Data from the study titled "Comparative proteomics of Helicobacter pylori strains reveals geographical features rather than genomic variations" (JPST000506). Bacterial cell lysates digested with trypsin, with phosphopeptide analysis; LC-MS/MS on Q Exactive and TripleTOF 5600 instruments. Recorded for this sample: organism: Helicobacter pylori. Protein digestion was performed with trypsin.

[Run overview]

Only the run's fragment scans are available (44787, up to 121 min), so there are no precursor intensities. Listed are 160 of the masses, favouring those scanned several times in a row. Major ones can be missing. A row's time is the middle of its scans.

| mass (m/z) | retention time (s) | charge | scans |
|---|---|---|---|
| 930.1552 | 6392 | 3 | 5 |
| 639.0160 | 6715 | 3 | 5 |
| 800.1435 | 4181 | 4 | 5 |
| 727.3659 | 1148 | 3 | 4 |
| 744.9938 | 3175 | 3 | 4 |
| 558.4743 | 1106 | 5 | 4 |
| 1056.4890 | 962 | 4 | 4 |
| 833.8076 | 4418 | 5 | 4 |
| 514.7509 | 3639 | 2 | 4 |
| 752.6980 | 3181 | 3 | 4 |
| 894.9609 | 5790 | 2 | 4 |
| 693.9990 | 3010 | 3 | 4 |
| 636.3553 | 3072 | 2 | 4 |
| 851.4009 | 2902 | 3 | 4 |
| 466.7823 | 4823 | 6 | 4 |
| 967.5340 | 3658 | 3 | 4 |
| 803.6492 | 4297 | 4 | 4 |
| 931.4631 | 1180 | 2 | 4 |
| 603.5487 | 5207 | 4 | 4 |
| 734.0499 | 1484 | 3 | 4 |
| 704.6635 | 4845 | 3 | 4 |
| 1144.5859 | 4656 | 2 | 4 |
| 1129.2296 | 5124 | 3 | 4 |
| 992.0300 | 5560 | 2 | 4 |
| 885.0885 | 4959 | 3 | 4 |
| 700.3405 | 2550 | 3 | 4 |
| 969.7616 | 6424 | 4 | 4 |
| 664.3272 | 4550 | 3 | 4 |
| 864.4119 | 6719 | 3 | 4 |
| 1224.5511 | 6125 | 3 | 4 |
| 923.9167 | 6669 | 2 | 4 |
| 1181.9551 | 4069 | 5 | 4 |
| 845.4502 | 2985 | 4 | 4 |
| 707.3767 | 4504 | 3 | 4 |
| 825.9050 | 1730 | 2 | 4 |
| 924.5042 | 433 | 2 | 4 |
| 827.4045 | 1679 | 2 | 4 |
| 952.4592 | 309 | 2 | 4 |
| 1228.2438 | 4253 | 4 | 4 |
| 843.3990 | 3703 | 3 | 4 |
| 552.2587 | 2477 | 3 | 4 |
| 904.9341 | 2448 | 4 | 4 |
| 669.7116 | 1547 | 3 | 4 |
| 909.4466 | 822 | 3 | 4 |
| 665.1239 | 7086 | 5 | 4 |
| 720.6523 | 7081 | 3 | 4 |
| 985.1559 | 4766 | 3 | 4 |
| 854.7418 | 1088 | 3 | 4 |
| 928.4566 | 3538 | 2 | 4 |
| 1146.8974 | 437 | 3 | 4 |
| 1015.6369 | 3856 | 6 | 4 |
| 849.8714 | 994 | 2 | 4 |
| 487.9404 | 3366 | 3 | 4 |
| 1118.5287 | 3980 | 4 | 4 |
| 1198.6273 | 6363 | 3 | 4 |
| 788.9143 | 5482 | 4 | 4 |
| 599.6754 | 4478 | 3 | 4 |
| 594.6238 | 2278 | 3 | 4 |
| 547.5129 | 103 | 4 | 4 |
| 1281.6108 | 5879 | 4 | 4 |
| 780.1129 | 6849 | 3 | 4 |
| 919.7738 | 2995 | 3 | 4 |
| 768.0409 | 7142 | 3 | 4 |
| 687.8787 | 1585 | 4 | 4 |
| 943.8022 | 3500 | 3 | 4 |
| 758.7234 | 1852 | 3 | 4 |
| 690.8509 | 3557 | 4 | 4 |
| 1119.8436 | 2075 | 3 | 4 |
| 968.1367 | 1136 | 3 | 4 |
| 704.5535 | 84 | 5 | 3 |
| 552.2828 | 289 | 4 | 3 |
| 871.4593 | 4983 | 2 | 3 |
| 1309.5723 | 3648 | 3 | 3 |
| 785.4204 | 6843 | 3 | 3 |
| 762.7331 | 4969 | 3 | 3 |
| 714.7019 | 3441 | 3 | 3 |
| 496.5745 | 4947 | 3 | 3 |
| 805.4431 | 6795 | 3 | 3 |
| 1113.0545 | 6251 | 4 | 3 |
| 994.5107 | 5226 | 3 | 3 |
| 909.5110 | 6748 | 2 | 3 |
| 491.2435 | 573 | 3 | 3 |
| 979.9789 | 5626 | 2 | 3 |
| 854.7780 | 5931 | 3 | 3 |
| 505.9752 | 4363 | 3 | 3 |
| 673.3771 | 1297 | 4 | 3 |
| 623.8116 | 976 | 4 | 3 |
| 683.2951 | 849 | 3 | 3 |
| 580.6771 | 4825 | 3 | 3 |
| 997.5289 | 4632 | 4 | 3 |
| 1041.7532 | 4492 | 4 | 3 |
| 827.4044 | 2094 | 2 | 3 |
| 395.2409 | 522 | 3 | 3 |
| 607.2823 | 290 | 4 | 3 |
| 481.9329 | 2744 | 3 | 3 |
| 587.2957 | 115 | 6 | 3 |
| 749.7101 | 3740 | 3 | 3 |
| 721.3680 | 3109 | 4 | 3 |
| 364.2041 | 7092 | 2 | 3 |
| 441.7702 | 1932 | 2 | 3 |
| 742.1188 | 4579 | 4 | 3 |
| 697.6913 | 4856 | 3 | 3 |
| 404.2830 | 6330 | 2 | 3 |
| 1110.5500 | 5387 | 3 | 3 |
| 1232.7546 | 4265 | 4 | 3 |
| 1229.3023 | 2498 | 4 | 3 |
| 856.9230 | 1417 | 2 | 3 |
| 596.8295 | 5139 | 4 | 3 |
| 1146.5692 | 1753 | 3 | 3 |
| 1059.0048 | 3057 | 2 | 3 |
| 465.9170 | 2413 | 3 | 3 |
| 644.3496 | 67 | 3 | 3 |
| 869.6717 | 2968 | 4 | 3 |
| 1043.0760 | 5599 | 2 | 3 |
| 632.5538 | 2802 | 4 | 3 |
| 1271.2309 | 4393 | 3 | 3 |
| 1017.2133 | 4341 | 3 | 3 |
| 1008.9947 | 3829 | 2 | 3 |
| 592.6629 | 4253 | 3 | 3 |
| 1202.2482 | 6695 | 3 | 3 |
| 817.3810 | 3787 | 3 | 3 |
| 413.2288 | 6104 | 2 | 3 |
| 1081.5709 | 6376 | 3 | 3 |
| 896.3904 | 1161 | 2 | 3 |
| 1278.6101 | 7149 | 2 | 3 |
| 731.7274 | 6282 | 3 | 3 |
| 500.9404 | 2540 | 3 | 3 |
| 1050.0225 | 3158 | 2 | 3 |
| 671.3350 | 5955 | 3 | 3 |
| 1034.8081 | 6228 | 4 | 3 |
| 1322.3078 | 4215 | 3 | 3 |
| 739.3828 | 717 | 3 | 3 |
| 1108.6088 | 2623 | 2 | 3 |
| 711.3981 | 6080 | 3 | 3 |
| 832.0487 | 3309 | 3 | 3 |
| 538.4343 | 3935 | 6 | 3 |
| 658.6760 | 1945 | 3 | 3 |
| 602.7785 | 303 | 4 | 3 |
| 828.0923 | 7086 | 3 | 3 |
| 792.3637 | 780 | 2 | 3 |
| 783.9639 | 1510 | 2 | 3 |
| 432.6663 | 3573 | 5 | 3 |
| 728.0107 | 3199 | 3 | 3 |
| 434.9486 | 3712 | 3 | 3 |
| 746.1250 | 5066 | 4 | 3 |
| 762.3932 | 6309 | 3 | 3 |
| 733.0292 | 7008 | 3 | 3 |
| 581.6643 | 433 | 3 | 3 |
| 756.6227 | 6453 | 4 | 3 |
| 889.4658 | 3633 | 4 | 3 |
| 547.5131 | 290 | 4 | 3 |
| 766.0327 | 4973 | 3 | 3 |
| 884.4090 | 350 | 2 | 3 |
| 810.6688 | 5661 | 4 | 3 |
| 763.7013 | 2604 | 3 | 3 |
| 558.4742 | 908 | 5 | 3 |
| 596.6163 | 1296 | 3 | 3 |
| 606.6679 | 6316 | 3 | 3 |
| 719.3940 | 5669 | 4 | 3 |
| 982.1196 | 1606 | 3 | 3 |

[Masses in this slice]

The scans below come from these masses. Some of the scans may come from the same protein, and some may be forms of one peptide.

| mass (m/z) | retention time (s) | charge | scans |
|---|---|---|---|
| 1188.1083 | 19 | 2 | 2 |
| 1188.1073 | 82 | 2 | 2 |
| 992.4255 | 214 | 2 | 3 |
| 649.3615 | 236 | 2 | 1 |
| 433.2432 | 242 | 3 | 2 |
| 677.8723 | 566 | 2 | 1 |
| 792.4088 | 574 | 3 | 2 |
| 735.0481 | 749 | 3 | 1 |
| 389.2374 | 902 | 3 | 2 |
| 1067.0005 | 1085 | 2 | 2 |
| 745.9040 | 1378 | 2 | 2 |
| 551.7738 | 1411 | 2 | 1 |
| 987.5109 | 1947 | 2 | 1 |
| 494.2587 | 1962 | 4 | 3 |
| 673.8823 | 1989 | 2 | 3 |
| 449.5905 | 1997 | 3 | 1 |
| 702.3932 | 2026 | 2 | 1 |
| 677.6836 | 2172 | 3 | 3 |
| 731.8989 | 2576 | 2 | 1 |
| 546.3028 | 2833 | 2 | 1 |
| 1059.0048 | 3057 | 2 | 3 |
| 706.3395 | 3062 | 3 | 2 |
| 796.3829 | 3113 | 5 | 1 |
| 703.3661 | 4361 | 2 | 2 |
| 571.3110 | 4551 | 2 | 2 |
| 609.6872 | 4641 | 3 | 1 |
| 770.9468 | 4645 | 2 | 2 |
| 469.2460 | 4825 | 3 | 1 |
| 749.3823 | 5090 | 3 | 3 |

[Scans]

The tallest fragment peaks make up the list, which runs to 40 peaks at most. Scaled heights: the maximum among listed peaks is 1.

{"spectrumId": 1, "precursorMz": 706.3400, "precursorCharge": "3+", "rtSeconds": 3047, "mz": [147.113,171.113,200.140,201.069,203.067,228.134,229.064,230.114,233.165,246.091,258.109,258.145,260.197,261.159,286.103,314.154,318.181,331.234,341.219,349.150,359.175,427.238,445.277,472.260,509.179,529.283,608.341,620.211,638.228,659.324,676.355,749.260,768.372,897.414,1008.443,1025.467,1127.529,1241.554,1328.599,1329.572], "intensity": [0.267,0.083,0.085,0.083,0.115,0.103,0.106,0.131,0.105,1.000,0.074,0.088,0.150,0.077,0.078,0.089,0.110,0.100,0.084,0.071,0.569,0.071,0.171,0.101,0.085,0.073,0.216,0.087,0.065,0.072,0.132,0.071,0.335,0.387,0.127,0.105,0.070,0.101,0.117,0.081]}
Assignments: y1 147.113 | int GI 171.113 | int NI-CO 200.140 | int SD 203.067 | int NI 228.134 | b2-NH3 229.064 | int TQ 230.114 | int LF-CO 233.165 | b2 246.091 | int QE 258.109 | int GIS 258.145 | y2 260.197 | int LF 261.159 | int LFG 318.181 | y3 331.234 | int NIL 341.219 | int YNA 349.150 | b3 359.175 | y4 445.277 | b4 472.260 | int C[Carbamidomethyl]YNA 509.179 | y5 608.341 | b6-NH3 659.324 | b6 676.355 | y6 768.372 | y7 897.414 | y8-NH3 1008.443 | y8 1025.467 | y10 1241.554
Candidate sequences: {"MNILFGISDTQEC[Carbamidomethyl]YNAIK": "99%"}

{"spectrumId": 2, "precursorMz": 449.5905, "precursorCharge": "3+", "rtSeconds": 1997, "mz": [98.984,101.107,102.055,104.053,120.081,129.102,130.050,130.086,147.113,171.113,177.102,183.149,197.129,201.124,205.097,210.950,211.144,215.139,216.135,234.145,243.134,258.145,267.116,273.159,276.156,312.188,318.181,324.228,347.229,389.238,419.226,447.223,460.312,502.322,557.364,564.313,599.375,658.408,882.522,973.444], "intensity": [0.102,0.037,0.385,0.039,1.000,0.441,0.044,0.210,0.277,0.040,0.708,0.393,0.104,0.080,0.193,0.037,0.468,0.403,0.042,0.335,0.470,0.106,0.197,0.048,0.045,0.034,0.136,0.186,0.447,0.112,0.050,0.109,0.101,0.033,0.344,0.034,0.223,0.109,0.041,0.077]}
Assignments: K immonium 101.107 | E immonium 102.055 | F immonium 120.081 | y1-H2O 129.102 | y1-NH3 130.086 | y1 147.113 | a2 177.102 | int PI-CO 183.149 | int LS 201.124 | b2 205.097 | int PI 211.144 | int LE-CO 215.139 | y2-H2O 216.135 | y2 234.145 | int LE 243.134 | b3 318.181 | int PIL 324.228 | y3 347.229 | a4 419.226 | b4 447.223 | y4 460.312 | y5 557.364 | y6 658.408 | y8-H2O 882.522
Candidate sequences: {"GFLEIETPILSK": "99%"}

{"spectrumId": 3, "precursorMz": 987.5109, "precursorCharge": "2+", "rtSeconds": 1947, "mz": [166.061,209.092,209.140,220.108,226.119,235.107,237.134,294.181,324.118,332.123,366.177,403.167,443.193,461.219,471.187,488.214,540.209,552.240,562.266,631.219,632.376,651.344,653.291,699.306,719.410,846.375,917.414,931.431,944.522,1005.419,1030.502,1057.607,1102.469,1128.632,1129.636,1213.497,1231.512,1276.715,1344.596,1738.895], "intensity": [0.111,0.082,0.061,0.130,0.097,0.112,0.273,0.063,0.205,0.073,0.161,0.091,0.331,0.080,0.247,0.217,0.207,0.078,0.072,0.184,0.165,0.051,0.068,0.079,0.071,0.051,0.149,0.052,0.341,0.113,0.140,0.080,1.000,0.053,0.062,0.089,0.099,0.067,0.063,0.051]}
Assignments: a2 209.140 | b2 237.134 | y2 294.181 | b3 366.177 | b5 552.240 | y5 632.376 | int PQSPQL 651.344 | b6 699.306 | y6 719.410 | b7 846.375 | b8 917.414 | y8 944.522 | b9 1030.502 | y9 1057.607 | y10 1128.632 | y10 isotope 1129.636
Candidate sequences: {"VHEGEFFALPQSPQLFK": "99%"}

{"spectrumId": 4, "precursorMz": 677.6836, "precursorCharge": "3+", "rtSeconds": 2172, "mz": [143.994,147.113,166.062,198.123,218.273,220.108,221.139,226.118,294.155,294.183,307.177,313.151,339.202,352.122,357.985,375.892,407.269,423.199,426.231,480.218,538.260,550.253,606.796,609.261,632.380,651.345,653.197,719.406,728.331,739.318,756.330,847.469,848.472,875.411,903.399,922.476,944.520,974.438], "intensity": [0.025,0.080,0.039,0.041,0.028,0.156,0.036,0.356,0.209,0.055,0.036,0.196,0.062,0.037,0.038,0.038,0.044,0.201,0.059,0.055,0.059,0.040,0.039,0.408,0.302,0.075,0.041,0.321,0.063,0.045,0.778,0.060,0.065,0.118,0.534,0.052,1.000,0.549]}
Against scan 3, this peptide measures about 57.02 Da heavier. Shared peaks include scan 3's y2, y5, y6 and y8. Shifted by that mass: that scan's b2 to 294.155, b3 to 423.199, b5 to 609.261, b6 to 756.330, b7 to 903.399.
Assignments: y1 147.113 | int PQ-CO 198.123 | int PQ 226.118 | b2 294.155 | y2 294.183 | int PQS 313.151 | int LPQ 339.202 | y3 407.269 | b3 423.199 | int LPQS 426.231 | b4 480.218 | int PQSPQ 538.260 | b5 609.261 | y5 632.380 | int PQSPQL 651.345 | y6 719.406 | b6 756.330 | y7 847.469 | y7 isotope 848.472 | a7 875.411 | b7 903.399 | y8 944.520 | b8 974.438
Candidate sequences: {"[Carbamidomethyl]-VHEGEFFALPQSPQLFK": "70%", "something else": "30%"}

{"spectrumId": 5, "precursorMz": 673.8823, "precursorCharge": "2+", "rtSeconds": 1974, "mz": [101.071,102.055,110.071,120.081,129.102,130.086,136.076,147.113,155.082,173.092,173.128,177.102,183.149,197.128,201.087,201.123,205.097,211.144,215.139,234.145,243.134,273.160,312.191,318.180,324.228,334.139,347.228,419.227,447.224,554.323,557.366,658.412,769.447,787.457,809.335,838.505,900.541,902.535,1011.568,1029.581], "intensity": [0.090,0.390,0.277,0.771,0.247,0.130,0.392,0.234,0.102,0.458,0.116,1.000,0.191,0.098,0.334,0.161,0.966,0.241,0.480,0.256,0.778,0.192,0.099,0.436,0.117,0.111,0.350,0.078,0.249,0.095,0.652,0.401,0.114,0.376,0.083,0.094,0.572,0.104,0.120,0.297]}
Same neutral mass as scan 2, at another charge and at about the same time. The peaks in common include that scan's b2, b3, b4, y1, y2, y3, y5 and y6.
Assignments: E immonium 102.055 | F immonium 120.081 | y1-H2O 129.102 | y1-NH3 130.086 | y1 147.113 | int LS-CO 173.128 | a2 177.102 | int PI-CO 183.149 | int LS 201.123 | b2 205.097 | int PI 211.144 | int LE-CO 215.139 | y2 234.145 | int LE 243.134 | int TPI 312.191 | b3 318.180 | int PIL 324.228 | y3 347.228 | a4 419.227 | b4 447.224 | y5 557.366 | y6 658.412 | y7-H2O 769.447 | y7 787.457 | y8 900.541 | y9-H2O 1011.568 | y9 1029.581
Candidate sequences: {"GFLEIETPILSK": "99%"}

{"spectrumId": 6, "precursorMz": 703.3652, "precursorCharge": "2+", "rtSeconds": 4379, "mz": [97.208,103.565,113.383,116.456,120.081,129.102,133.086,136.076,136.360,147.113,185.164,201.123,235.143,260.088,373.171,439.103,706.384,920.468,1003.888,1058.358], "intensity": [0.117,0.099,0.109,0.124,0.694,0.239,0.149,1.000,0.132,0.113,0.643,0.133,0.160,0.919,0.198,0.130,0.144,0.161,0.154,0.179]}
Assignments: y1-H2O 129.102 | y1 147.113 | y2-NH3 201.123 | b3 260.088 | b4 373.171 | y6 706.384 | y8 920.468
Candidate sequences: {"SGDLIDVVLEM[Oxidation]AK": "90%"}

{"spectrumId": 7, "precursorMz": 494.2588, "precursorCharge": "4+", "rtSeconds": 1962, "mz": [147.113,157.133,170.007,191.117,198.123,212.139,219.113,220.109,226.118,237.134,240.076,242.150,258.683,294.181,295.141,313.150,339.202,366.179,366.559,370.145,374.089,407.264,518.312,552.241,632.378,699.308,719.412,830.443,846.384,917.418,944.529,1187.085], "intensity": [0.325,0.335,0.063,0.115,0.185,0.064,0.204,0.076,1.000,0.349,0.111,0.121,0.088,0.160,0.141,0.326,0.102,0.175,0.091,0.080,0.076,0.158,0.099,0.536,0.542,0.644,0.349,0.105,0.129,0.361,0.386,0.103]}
Same neutral mass as scan 3, in a different charge state and at about the same time. The peaks in common include that scan's b5, b6, b7, b8, y2, y5, y6 and y8.
Assignments: y1 147.113 | int FA-CO 191.117 | int PQ-CO 198.123 | int FA 219.113 | int PQ 226.118 | b2 237.134 | int QL 242.150 | y2 294.181 | int PQS-H2O 295.141 | int PQS 313.150 | int LPQ 339.202 | b3 366.179 | y3 407.264 | b5 552.241 | y5 632.378 | b6 699.308 | y6 719.412 | y7-NH3 830.443 | b7 846.384 | b8 917.418 | y8 944.529
Candidate sequences: {"VHEGEFFALPQSPQLFK": "99%"}

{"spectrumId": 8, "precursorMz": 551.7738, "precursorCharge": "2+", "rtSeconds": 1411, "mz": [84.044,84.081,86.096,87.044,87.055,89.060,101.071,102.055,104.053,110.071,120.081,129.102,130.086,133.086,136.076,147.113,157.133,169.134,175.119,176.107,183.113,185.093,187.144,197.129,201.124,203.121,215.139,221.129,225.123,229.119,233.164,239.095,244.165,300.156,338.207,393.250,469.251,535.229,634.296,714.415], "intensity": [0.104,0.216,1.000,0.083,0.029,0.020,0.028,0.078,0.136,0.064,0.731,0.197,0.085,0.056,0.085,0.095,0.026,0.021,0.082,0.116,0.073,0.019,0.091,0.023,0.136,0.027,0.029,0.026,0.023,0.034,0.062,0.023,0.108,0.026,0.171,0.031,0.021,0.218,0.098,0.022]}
Assignments: a1 84.044 | L/I immonium 86.096 | Q immonium 101.071 | M immonium 104.053 | y1 175.119 | a2 197.129 | b2 225.123 | b3 338.207 | b4 469.251 | y5 535.229 | y6 634.296
Candidate sequences: {"[Gln->pyro-Glu]-QLLMVGGMDR": "98%"}

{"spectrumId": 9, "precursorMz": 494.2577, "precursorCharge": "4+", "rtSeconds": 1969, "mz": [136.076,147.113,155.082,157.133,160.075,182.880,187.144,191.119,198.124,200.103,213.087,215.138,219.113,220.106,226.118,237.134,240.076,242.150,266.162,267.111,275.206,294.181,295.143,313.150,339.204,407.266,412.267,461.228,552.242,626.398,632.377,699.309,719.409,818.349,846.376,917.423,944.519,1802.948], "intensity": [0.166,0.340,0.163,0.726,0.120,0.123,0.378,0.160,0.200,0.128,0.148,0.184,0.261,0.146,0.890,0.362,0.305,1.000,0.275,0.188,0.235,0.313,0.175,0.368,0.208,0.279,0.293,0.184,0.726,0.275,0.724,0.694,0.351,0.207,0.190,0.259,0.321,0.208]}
The same precursor as scan 7 and at about the same time. The peaks in common include that scan's b7, b8, y1, y2, y3, y5, y6 and y8.
Assignments: y1 147.113 | b2 237.134 | y2 294.181 | int PQS-H2O 295.143 | int PQS 313.150 | int LPQ 339.204 | y3 407.266 | b5 552.242 | y5 632.377 | b6 699.309 | y6 719.409 | b7 846.376 | b8 917.423 | y8 944.519
Candidate sequences: {"VHEGEFFALPQSPQLFK": "99%"}

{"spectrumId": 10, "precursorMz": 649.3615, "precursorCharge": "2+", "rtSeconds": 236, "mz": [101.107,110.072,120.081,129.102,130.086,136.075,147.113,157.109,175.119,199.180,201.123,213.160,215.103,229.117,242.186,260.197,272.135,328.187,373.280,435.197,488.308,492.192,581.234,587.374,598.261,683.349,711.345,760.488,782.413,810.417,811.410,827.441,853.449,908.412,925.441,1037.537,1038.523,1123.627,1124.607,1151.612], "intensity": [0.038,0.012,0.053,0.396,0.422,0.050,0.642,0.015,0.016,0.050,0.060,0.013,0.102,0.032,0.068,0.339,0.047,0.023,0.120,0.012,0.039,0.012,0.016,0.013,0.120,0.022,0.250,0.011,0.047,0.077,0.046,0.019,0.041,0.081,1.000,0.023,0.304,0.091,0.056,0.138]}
Assignments: K immonium 101.107 | y1-H2O 129.102 | y1-NH3 130.086 | Y immonium 136.075 | y1 147.113 | int DI-CO 201.123 | int LV 213.160 | int VD 215.103 | int DI 229.117 | y2-H2O 242.186 | y2 260.197 | b2 272.135 | int LVD 328.187 | y3 373.280 | b3 435.197 | y4 488.308 | b4-NH3 581.234 | y5 587.374 | b4 598.261 | a5 683.349 | b5 711.345 | a6 782.413 | b6 810.417 | b7-NH3 908.412 | b7 925.441 | b8 1038.523 | b9 1151.612
Candidate sequences: {"RDYYLVDILK": "99%"}

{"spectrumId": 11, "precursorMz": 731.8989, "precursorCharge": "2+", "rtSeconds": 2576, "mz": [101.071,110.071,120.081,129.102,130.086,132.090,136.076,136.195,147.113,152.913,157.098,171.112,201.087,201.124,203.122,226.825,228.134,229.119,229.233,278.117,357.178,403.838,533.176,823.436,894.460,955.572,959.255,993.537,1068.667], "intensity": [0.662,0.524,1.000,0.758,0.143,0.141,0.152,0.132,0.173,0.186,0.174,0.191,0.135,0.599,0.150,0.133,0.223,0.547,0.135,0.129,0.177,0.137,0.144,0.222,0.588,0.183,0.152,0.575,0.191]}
Assignments: F immonium 120.081 | a2 129.102 | b2 157.098 | int VA 171.112 | int AE 201.087 | int VE-CO 201.124 | b3 228.134 | int VE 229.119 | b4 357.178 | y7 823.436 | y8 894.460 | y9 993.537
Candidate sequences: {"GVAEIVAVEATFTR": "90%"}

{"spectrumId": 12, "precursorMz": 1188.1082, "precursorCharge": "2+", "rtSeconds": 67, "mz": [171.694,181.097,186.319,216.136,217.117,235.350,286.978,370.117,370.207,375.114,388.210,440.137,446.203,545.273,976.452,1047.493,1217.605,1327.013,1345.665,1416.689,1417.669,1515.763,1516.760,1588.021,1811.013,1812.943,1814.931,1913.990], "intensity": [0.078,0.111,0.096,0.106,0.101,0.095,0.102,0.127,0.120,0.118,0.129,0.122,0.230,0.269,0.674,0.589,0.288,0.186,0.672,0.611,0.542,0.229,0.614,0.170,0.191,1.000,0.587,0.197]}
Assignments: b6-H2O 545.273 | y10 976.452 | y11 1047.493 | y13 1217.605 | y15 1345.665 | y16 1416.689 | y17 1515.763 | y20 1812.943 | y21 1913.990
Candidate sequences: {"FGVSATPTVVAGAAVAGGAAVESEEK": "35%", "FGVSATPTVVAGAAVAGGVAAESEEK": "25%", "FGVSATPTVVAGAAVAGGAVAESEEK": "25%"}

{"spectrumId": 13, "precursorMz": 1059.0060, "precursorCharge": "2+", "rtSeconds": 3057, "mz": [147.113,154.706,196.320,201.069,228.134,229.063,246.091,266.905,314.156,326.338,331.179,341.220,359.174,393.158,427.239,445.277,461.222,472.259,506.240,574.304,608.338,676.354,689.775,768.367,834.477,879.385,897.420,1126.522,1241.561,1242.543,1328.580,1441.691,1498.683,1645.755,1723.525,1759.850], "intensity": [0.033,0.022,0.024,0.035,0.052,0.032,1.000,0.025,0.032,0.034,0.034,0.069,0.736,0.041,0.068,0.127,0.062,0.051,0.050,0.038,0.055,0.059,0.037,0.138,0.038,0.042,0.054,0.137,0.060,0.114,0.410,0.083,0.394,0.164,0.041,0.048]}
Same neutral mass as scan 1, in a different charge state and at about the same time. The peaks in common include that scan's b3, b4, b6, y1, y4, y5, y6 and y7.
Assignments: y1 147.113 | int NI 228.134 | b2-NH3 229.063 | b2 246.091 | a3 331.179 | int NIL 341.220 | b3 359.174 | y4 445.277 | b4 472.259 | y5 608.338 | b6 676.354 | y6 768.367 | y7 897.420 | y9 1126.522 | y11 1328.580 | y13 1498.683 | y14 1645.755
Candidate sequences: {"MNILFGISDTQEC[Carbamidomethyl]YNAIK": "99%"}

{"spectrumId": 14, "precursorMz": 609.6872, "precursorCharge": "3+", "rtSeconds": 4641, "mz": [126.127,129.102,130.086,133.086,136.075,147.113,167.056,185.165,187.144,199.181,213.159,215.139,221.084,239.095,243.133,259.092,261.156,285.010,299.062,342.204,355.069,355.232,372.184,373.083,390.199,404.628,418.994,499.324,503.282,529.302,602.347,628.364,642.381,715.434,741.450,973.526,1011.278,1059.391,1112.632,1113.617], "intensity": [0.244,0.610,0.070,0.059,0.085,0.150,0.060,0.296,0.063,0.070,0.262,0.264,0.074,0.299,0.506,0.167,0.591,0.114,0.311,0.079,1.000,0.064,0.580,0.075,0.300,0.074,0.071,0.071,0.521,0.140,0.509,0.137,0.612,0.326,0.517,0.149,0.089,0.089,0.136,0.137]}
Assignments: y1-H2O 129.102 | y1-NH3 130.086 | y1 147.113 | int IV-CO 185.165 | int IV 213.159 | int IE-CO 215.139 | int IE 243.133 | int EE 259.092 | y2 261.156 | int EIV 342.204 | y3-H2O 372.184 | y3 390.199 | y4 503.282 | b5 529.302 | y5 602.347 | b6 642.381 | y6 715.434 | b7 741.450 | y8 973.526 | b10 1112.632
Candidate sequences: {"TGKIEIVLEELVIENK": "99%"}

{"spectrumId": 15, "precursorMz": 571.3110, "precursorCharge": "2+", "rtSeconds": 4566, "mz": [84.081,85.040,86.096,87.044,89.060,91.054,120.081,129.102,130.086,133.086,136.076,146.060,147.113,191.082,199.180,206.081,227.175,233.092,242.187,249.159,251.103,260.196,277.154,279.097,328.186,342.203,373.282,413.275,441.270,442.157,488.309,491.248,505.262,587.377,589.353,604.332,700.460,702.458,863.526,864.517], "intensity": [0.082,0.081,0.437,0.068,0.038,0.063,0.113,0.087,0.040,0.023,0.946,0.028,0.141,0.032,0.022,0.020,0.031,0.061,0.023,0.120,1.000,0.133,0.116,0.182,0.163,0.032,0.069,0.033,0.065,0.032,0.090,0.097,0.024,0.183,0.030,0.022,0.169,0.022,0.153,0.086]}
Relative to scan 10, this peptide measures about 156.10 Da lighter. Shared peaks include that scan's y1, y2, y3, y4 and y5. Moved by the same mass: that scan's b3 to 279.097 (b2 here), b4 to 442.157 (b3 here).
Assignments: K-NH3 immonium 84.081 | L/I immonium 86.096 | y1-H2O 129.102 | y1-NH3 130.086 | Y immonium 136.076 | y1 147.113 | int IL-CO 199.180 | int IL 227.175 | y2-H2O 242.187 | int YL-CO 249.159 | a2 251.103 | y2 260.196 | int YL 277.154 | b2 279.097 | int LVD 328.186 | int DIL 342.203 | y3 373.282 | int LVDI 441.270 | b3 442.157 | y4 488.309 | int YLVD 491.248 | y5 587.377 | y6 700.460 | y7 863.526
Candidate sequences: {"DYYLVDILK": "99%"}

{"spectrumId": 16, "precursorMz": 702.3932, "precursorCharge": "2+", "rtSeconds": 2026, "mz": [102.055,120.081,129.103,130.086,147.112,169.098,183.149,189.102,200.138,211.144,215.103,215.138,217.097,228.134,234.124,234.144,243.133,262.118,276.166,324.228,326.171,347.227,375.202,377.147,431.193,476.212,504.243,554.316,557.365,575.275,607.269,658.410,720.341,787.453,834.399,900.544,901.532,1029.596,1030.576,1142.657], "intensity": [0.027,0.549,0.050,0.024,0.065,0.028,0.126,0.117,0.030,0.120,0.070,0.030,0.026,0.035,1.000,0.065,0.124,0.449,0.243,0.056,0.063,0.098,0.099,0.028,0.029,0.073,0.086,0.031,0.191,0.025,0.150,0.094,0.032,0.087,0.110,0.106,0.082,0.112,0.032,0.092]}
Relative to scan 5, the neutral mass is about 57.02 Da heavier. The peaks in common include that scan's y1, y2, y3, y5, y6, y7 and y8. Shifted by that mass: scan 5's b2 to 262.118, b3 to 375.202, b4 to 504.243.
Assignments: E immonium 102.055 | F immonium 120.081 | y1-H2O 129.103 | y1-NH3 130.086 | y1 147.112 | int PI-CO 183.149 | int PI 211.144 | int LE-CO 215.138 | a2 234.124 | y2 234.144 | int LE 243.133 | b2 262.118 | int PIL 324.228 | y3 347.227 | b3 375.202 | b4 504.243 | y5 557.365 | y6 658.410 | y7 787.453 | y8 900.544 | y10 1142.657
Candidate sequences: {"[Carbamidomethyl]-GFLEIETPILSK": "70%", "something else": "30%"}

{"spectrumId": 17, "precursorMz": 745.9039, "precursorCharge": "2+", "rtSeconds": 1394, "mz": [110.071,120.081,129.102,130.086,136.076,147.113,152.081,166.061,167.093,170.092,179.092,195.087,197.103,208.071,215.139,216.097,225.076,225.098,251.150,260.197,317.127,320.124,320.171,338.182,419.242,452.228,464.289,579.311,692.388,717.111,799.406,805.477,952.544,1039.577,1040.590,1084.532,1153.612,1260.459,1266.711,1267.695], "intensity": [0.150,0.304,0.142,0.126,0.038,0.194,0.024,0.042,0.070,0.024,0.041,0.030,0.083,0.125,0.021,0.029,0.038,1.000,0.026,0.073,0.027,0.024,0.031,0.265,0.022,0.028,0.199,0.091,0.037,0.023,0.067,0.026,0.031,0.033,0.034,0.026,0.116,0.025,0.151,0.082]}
Assignments: H immonium 110.071 | F immonium 120.081 | y1-H2O 129.102 | y1-NH3 130.086 | y1 147.113 | a2 197.103 | b2 225.098 | int HL 251.150 | y2 260.197 | int DGF 320.124 | b3-H2O 320.171 | b3 338.182 | b4 452.228 | y4 464.289 | y5 579.311 | y6 692.388 | b7 799.406 | y7 805.477 | y8 952.544 | y9 1039.577 | b10 1084.532 | y10 1153.612 | y11 1266.711
Candidate sequences: {"SHLNSFLIDGFIK": "99%"}

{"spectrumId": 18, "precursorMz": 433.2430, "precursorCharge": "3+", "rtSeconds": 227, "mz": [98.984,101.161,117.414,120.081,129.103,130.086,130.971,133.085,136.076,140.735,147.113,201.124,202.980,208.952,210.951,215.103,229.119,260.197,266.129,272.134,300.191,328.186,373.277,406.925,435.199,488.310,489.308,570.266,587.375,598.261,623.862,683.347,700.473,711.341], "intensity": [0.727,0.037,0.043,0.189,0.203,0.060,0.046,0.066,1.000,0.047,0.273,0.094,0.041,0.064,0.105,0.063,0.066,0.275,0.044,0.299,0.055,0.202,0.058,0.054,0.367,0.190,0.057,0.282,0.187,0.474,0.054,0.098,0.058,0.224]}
The same neutral mass as scan 10, in a different charge state and at about the same time. Shared peaks include that scan's b3, b4, b5, y1, y2, y3, y4 and y5.
Assignments: y1-H2O 129.103 | y1-NH3 130.086 | Y immonium 136.076 | y1 147.113 | int DI-CO 201.124 | int VD 215.103 | int DI 229.119 | y2 260.197 | b2 272.134 | int LVD 328.186 | y3 373.277 | b3 435.199 | y4 488.310 | a4 570.266 | y5 587.375 | b4 598.261 | a5 683.347 | b5 711.341
Candidate sequences: {"RDYYLVDILK": "99%"}

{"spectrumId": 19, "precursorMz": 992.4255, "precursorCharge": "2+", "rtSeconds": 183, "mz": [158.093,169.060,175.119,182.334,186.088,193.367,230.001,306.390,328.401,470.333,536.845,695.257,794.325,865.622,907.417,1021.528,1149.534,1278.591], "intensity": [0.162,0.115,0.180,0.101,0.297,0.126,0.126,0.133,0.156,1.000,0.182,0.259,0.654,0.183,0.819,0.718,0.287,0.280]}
Assignments: a2 158.093 | b2-NH3 169.060 | y1 175.119 | b2 186.088 | y5 695.257 | y6 794.325 | y7 907.417 | y9 1149.534 | y10 1278.591
Candidate sequences: {"NAEDFEEEIIVC[Carbamidomethyl]EC[Carbamidomethyl]AR": "90%"}

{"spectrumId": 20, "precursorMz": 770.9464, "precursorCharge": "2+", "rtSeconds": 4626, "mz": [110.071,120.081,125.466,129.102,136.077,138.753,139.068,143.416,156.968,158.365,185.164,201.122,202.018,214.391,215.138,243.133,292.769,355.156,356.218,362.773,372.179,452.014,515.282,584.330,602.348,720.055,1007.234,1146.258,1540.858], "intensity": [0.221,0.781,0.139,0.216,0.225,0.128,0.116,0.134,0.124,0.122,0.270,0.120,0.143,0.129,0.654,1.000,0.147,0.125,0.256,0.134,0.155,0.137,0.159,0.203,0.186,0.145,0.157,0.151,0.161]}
Against scan 14, the neutral mass is about 286.16 Da lighter. Recurring here: that scan's y5. Shifted by that mass: that scan's b5 to 243.133 (b2 here), b6 to 356.218 (b3 here).
Assignments: y1-H2O 129.102 | a2 215.138 | b2 243.133 | b3 356.218 | int LEE 372.179 | y5-H2O 584.330 | y5 602.348
Candidate sequences: {"IEIVLEELVIENK": "70%", "something else": "30%"}

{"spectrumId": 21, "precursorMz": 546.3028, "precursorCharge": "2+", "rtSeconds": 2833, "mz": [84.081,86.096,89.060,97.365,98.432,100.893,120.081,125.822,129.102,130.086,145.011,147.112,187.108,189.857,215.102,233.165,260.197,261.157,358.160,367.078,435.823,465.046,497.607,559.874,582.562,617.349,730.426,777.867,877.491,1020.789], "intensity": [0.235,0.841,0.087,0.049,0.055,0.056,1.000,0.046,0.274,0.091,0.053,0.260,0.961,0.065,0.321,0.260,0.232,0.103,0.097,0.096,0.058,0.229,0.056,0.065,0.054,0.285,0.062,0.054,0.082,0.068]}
Assignments: K-NH3 immonium 84.081 | L/I immonium 86.096 | F immonium 120.081 | y1-H2O 129.102 | y1-NH3 130.086 | y1 147.112 | a2 187.108 | b2 215.102 | int FI-CO 233.165 | y2 260.197 | int FI 261.157 | int LED 358.160 | y5 617.349 | y6 730.426
Candidate sequences: {"DVFILEDLK": "99%"}

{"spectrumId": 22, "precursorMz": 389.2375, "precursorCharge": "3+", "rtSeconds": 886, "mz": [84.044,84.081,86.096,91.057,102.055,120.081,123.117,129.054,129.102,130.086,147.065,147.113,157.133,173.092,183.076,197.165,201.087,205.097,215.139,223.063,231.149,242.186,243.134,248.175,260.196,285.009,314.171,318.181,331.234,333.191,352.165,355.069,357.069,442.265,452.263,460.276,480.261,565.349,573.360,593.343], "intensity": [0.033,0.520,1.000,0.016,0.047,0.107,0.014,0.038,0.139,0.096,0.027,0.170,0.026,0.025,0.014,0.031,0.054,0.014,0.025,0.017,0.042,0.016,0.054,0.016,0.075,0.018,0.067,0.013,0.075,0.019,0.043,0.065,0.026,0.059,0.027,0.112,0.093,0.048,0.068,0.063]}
Assignments: E-H2O immonium 84.044 | K-NH3 immonium 84.081 | L/I immonium 86.096 | E immonium 102.055 | F immonium 120.081 | y1-H2O 129.102 | y1-NH3 130.086 | y1 147.113 | int EA-CO 173.092 | int EA-H2O 183.076 | int EA 201.087 | int FG 205.097 | int LE-CO 215.139 | y2-H2O 242.186 | int LE 243.134 | a2 248.175 | y2 260.196 | int LEA 314.171 | int GFL 318.181 | y3 331.234 | b3 333.191 | int FGF 352.165 | y4-H2O 442.265 | a4 452.263 | y4 460.276 | b4 480.261 | a5 565.349 | y5 573.360 | b5 593.343
Candidate sequences: {"KFGFLLEALK": "99%"}

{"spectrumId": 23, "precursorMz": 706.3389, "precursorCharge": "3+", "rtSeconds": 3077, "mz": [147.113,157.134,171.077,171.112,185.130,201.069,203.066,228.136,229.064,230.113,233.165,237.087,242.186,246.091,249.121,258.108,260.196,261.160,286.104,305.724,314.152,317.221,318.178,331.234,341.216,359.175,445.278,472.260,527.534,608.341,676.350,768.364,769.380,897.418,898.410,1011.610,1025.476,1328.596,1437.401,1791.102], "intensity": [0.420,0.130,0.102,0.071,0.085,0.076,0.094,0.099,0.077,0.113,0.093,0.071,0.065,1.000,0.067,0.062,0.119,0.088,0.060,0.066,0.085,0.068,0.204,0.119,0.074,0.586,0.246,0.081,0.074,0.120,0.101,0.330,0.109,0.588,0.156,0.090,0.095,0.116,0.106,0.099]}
Same neutral mass as scan 13, in a different charge state and at about the same time. Shared peaks include scan 13's b4, b6, y1, y4, y5, y6, y7 and y11.
Assignments: y1 147.113 | int AI-CO 157.134 | int GI 171.112 | int AI 185.130 | int SD 203.066 | int NI 228.136 | b2-NH3 229.064 | int TQ 230.113 | int LF-CO 233.165 | y2-H2O 242.186 | b2 246.091 | int QE 258.108 | y2 260.196 | int LF 261.160 | y3 331.234 | int NIL 341.216 | b3 359.175 | y4 445.278 | b4 472.260 | y5 608.341 | b6 676.350 | y6 768.364 | y7 897.418 | y8 1025.476 | y11 1328.596
Candidate sequences: {"MNILFGISDTQEC[Carbamidomethyl]YNAIK": "99%"}

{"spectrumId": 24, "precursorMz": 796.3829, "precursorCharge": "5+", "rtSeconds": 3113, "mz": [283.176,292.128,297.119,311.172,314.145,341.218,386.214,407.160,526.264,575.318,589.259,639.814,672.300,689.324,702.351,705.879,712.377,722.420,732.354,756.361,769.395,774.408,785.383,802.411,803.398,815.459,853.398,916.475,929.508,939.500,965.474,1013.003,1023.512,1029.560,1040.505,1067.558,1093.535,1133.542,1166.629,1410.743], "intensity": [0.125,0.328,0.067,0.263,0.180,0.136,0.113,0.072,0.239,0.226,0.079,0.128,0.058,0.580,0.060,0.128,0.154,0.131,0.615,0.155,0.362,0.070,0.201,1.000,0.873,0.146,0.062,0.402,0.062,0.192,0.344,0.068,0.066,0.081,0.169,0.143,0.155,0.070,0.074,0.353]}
Assignments: int QNA 314.145 | y5 575.318 | y13^2+ 705.879 | y6 712.377 | y7 769.395 | y14^2+ 774.408 | y9 939.500 | y19^2+ 1040.505 | y10 1067.558 | y20^2+ 1133.542 | y11 1166.629 | y13 1410.743
Candidate sequences: {"[Acetyl]-M[Oxidation]QVSQYLYQNAQSIWGDC[Carbamidomethyl]ISHPFVQGIGHGTLER": "90%"}

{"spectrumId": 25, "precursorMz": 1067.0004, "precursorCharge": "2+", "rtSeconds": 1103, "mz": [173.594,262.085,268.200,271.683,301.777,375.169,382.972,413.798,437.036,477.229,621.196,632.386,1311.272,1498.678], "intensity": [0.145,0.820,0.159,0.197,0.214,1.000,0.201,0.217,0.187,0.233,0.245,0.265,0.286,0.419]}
Relative to scan 13, this peptide measures about 15.99 Da heavier. Recurring here: scan 13's y13. Shifted by that mass: that scan's b2 to 262.085, b3 to 375.169.
Assignments: b2 262.085 | b3 375.169 | y13 1498.678
Candidate sequences: {"M[Oxidation]NILFGISDTQEC[Carbamidomethyl]YNAIK": "60%", "something else": "40%"}

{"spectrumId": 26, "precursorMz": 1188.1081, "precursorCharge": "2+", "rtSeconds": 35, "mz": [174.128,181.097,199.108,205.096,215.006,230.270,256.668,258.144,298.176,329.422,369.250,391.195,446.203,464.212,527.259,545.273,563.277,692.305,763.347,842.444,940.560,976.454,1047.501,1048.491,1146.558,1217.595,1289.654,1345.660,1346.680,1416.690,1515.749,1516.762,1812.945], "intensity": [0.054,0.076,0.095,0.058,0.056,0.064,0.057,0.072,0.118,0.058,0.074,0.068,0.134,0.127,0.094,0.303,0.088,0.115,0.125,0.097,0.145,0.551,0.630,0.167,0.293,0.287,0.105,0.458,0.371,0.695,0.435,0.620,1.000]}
Assignments: int TP-H2O 181.097 | int TP 199.108 | b2 205.096 | y2-H2O 258.144 | int PTV 298.176 | b4 391.195 | b6-H2O 545.273 | b6 563.277 | y6 692.305 | y7 763.347 | b9-H2O 842.444 | y10 976.454 | y11 1047.501 | y12 1146.558 | y13 1217.595 | y15 1345.660 | y16 1416.690 | y17 1515.749 | y17 isotope 1516.762 | y20 1812.945
Candidate sequences: {"FGVSATPTVVAGAAVAGGVAAESEEK": "85%", "something else": "15%"}

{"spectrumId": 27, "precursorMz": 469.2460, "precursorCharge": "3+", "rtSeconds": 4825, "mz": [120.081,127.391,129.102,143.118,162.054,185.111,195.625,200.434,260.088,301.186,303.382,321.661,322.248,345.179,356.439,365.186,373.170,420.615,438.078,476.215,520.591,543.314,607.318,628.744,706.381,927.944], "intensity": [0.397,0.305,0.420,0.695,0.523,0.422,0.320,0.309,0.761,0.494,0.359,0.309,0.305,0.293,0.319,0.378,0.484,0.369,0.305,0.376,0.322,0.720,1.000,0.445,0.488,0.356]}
Same neutral mass as scan 6, in a different charge state, but 7 min later. Shared peaks include scan 6's b3, b4 and y6.
Assignments: y1-H2O 129.102 | b3 260.088 | y3-CH4SO 301.186 | y6-NH3^2+ 345.179 | y3 365.186 | b4 373.170 | y4-H2O 476.215 | y5-CH4SO 543.314 | y5 607.318 | y6 706.381
Candidate sequences: {"SGDLIDVVLEM[Oxidation]AK": "90%"}

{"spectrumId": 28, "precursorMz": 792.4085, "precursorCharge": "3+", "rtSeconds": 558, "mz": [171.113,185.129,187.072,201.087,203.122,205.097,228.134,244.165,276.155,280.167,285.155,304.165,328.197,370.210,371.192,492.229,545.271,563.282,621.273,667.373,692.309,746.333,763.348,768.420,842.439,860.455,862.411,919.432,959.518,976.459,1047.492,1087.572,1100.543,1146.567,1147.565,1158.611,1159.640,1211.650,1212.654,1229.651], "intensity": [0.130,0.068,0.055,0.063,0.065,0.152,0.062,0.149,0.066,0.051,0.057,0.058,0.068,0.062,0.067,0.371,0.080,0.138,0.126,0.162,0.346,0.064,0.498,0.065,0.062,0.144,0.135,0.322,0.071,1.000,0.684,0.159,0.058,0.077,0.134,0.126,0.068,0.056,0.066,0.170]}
Same neutral mass as scan 26, in a different charge state, but 9 min later. Shared peaks include scan 26's b2, b6, y6, y7, y10, y11 and y12.
Assignments: int VA 171.113 | int AE 201.087 | b2 205.097 | int VAG 228.134 | y2 276.155 | int VAGG 285.155 | b3 304.165 | int ATPT 371.192 | y4 492.229 | b6-H2O 545.271 | b6 563.282 | y5 621.273 | y6 692.309 | y7 763.348 | b9-H2O 842.439 | b9 860.455 | y8 862.411 | y9 919.432 | b10 959.518 | y10 976.459 | y11 1047.492 | b12 1087.572 | y12 1146.567 | b13 1158.611 | b14-H2O 1211.650 | b14-H2O isotope 1212.654 | b14 1229.651
Candidate sequences: {"FGVSATPTVVAGAAVAGGVAAESEEK": "95%"}

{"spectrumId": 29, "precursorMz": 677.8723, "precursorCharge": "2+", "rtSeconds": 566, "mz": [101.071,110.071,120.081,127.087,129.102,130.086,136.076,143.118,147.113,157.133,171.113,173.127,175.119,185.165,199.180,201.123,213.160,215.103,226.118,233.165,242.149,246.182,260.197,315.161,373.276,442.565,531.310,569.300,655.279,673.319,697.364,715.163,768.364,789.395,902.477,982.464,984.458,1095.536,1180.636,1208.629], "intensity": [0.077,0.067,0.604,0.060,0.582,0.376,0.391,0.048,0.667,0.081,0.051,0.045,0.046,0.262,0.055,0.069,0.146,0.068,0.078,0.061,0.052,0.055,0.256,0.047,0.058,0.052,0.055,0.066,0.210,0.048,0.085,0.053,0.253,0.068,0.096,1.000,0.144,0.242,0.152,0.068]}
Assignments: y1-H2O 129.102 | y1-NH3 130.086 | Y immonium 136.076 | y1 147.113 | int LV-CO 185.165 | int LV 213.160 | int VD 215.103 | y2 260.197 | y3 373.276 | b4 655.279 | b5 768.364 | b7 982.464 | b8 1095.536 | a9 1180.636 | b9 1208.629
Candidate sequences: {"[Carbamidomethyl]-RDYYLVDILK": "40%", "RD[Carbamidomethyl]YYLVDILK": "15%", "something else": "45%"}

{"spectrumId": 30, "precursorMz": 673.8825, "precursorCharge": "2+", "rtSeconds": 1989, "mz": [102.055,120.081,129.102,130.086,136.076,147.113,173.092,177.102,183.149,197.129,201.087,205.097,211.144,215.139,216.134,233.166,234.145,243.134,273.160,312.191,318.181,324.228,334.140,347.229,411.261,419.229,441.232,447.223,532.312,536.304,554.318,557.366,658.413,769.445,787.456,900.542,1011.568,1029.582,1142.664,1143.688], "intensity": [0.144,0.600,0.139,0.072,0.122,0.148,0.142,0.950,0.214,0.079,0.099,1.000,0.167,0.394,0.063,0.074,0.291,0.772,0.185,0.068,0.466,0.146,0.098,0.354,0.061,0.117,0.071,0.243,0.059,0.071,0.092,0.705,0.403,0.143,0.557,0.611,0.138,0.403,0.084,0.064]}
Same precursor as scan 5 and at about the same time. Shared peaks include that scan's y1, y2, y3, y5, y6, y7, y8 and y9.
Assignments: E immonium 102.055 | F immonium 120.081 | y1-H2O 129.102 | y1-NH3 130.086 | y1 147.113 | a2 177.102 | int PI-CO 183.149 | b2 205.097 | int PI 211.144 | int LE-CO 215.139 | y2-H2O 216.134 | y2 234.145 | int LE 243.134 | int TPI 312.191 | b3 318.181 | int PIL 324.228 | y3 347.229 | int PILS 411.261 | a4 419.229 | int IETP 441.232 | b4 447.223 | y5 557.366 | y6 658.413 | y7-H2O 769.445 | y7 787.456 | y8 900.542 | y9-H2O 1011.568 | y9 1029.582 | y10 1142.664
Candidate sequences: {"GFLEIETPILSK": "99%"}

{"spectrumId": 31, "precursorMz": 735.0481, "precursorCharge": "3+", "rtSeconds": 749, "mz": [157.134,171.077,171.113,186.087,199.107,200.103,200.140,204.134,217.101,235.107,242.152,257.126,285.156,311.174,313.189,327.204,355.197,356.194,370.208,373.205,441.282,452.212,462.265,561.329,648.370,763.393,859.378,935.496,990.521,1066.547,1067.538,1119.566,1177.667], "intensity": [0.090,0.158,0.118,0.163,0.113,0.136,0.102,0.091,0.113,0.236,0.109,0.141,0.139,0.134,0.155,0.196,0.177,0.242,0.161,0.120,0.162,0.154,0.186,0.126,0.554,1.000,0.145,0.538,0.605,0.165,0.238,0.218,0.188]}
Assignments: a2 157.134 | int PT-CO 171.113 | int QG 186.087 | int PT 199.107 | int AQ 200.103 | int AQG 257.126 | int QGV 285.156 | b3 313.189 | int GVPT 355.197 | int AQGV 356.194 | b4 370.208 | y4 462.265 | y5 561.329 | y6 648.370 | y7 763.393 | y9 990.521 | b11-NH3 1067.538 | y10 1119.566
Candidate sequences: {"IAQGVPTGVNFENIDSVSLSR": "90%"}

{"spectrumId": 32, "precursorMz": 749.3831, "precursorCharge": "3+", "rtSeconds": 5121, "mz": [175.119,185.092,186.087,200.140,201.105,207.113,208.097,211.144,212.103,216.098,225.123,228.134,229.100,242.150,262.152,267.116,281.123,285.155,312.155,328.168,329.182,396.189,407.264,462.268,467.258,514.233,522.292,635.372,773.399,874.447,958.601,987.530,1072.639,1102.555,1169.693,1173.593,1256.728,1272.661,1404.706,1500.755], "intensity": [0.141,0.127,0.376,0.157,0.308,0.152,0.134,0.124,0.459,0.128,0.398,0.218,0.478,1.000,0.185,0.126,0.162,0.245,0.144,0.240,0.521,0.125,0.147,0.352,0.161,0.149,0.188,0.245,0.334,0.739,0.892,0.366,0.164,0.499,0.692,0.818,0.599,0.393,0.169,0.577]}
Assignments: y1 175.119 | a2 200.140 | b2 228.134 | y2 262.152 | b4-NH3 396.189 | y4 462.268 | y10-NH3 1102.555
Candidate sequences: {"[Carbamyl]-IAQGVPTGVNFENIDSVSLSR": "35%", "something else": "65%"}

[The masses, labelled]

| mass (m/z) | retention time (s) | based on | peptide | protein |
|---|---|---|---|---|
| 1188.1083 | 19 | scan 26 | FGVSATPTVVAGAAVAGGVAAESEEK | a variant or close relative of rplL |
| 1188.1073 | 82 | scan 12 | FGVSATPTVVAGAAVAGGAAVESEEK (only a guess) | - |
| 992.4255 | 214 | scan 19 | NAEDFEEEIIVC[Carbamidomethyl]EC[Carbamidomethyl]AR | Nitrogen fixation protein NifU (A0AAC8MZG5) |
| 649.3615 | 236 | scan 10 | RDYYLVDILK | Nitrogen fixation protein NifU (A0AAC8MZG5) |
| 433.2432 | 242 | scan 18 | RDYYLVDILK | Nitrogen fixation protein NifU (A0AAC8MZG5) |
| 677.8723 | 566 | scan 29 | [Carbamidomethyl]-RDYYLVDILK (only a guess) | Nitrogen fixation protein NifU (A0AAC8MZG5), if the peptide is right |
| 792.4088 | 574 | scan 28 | FGVSATPTVVAGAAVAGGVAAESEEK | a variant or close relative of rplL |
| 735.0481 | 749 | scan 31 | IAQGVPTGVNFENIDSVSLSR | recR |
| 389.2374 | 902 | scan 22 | KFGFLLEALK | aspS |
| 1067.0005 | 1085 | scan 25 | M[Oxidation]NILFGISDTQEC[Carbamidomethyl]YNAIK (uncertain) | Universal stress global response regulator UspA (A0A024C2J2), if the peptide is right |
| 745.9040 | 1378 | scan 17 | SHLNSFLIDGFIK | fliL |
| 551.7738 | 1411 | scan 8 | [Gln->pyro-Glu]-QLLMVGGMDR | aspS |
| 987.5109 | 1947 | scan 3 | VHEGEFFALPQSPQLFK | aspS |
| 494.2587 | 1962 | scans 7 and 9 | VHEGEFFALPQSPQLFK | aspS |
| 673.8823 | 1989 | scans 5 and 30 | GFLEIETPILSK | aspS |
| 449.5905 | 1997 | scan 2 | GFLEIETPILSK | aspS |
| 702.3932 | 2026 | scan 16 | [Carbamidomethyl]-GFLEIETPILSK (uncertain) | aspS, if the peptide is right |
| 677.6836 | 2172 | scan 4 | [Carbamidomethyl]-VHEGEFFALPQSPQLFK (uncertain) | aspS, if the peptide is right |
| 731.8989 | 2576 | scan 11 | GVAEIVAVEATFTR | YifB family Mg chelatase-like AAA ATPase (A0A7K1P0C2) |
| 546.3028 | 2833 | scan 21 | DVFILEDLK | recR |
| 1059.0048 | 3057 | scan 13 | MNILFGISDTQEC[Carbamidomethyl]YNAIK | Universal stress global response regulator UspA (A0A024C2J2) |
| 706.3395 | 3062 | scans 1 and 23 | MNILFGISDTQEC[Carbamidomethyl]YNAIK | Universal stress global response regulator UspA (A0A024C2J2) |
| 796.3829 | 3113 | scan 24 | [Acetyl]-M[Oxidation]QVSQYLYQNAQSIWGDC[Carbamidomethyl]ISHPFVQGIGHGTLER | tenA |
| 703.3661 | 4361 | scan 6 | SGDLIDVVLEM[Oxidation]AK | Universal stress global response regulator UspA (A0A024C2J2) |
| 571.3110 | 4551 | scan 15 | DYYLVDILK | Nitrogen fixation protein NifU (A0AAC8MZG5) |
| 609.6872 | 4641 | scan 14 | TGKIEIVLEELVIENK | aspS |
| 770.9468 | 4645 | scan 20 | IEIVLEELVIENK (uncertain) | aspS, if the peptide is right |
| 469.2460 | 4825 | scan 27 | SGDLIDVVLEM[Oxidation]AK | Universal stress global response regulator UspA (A0A024C2J2) |
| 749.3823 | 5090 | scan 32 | [Carbamyl]-IAQGVPTGVNFENIDSVSLSR (only a guess) | recR, if the peptide is right |

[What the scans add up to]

- Scans 1, 6, 13, 23 and 27: 2 peptides of Universal stress global response regulator UspA (B0X69_01165, A0A024C2J2). These scans cover residues 1-18 and 87-99 of its 137 residues. Scan 25 may belong here too.
- Scans 2, 3, 5, 7, 8, 9, 14, 22 and 30: 5 peptides of Aspartate--tRNA(Asp/Asn) ligase (aspS, Q9ZLL9). These scans cover residues 88-103, 156-167, 182-208 and 505-514 of its 579 residues. Scans 4, 16 and 20 may belong here too.
- Scans 10, 15, 18 and 19: 3 peptides of Nitrogen fixation protein NifU (C2842_01155, A0AAC8MZG5). These scans cover residues 150-165 and 208-217 of its 326 residues. Scan 29 may belong here too.
- Scans 21 and 31: 2 peptides of Recombination protein RecR (recR, P56214). These scans cover residues 94-102 and 165-185 of its 193 residues. Scan 32 may belong here too.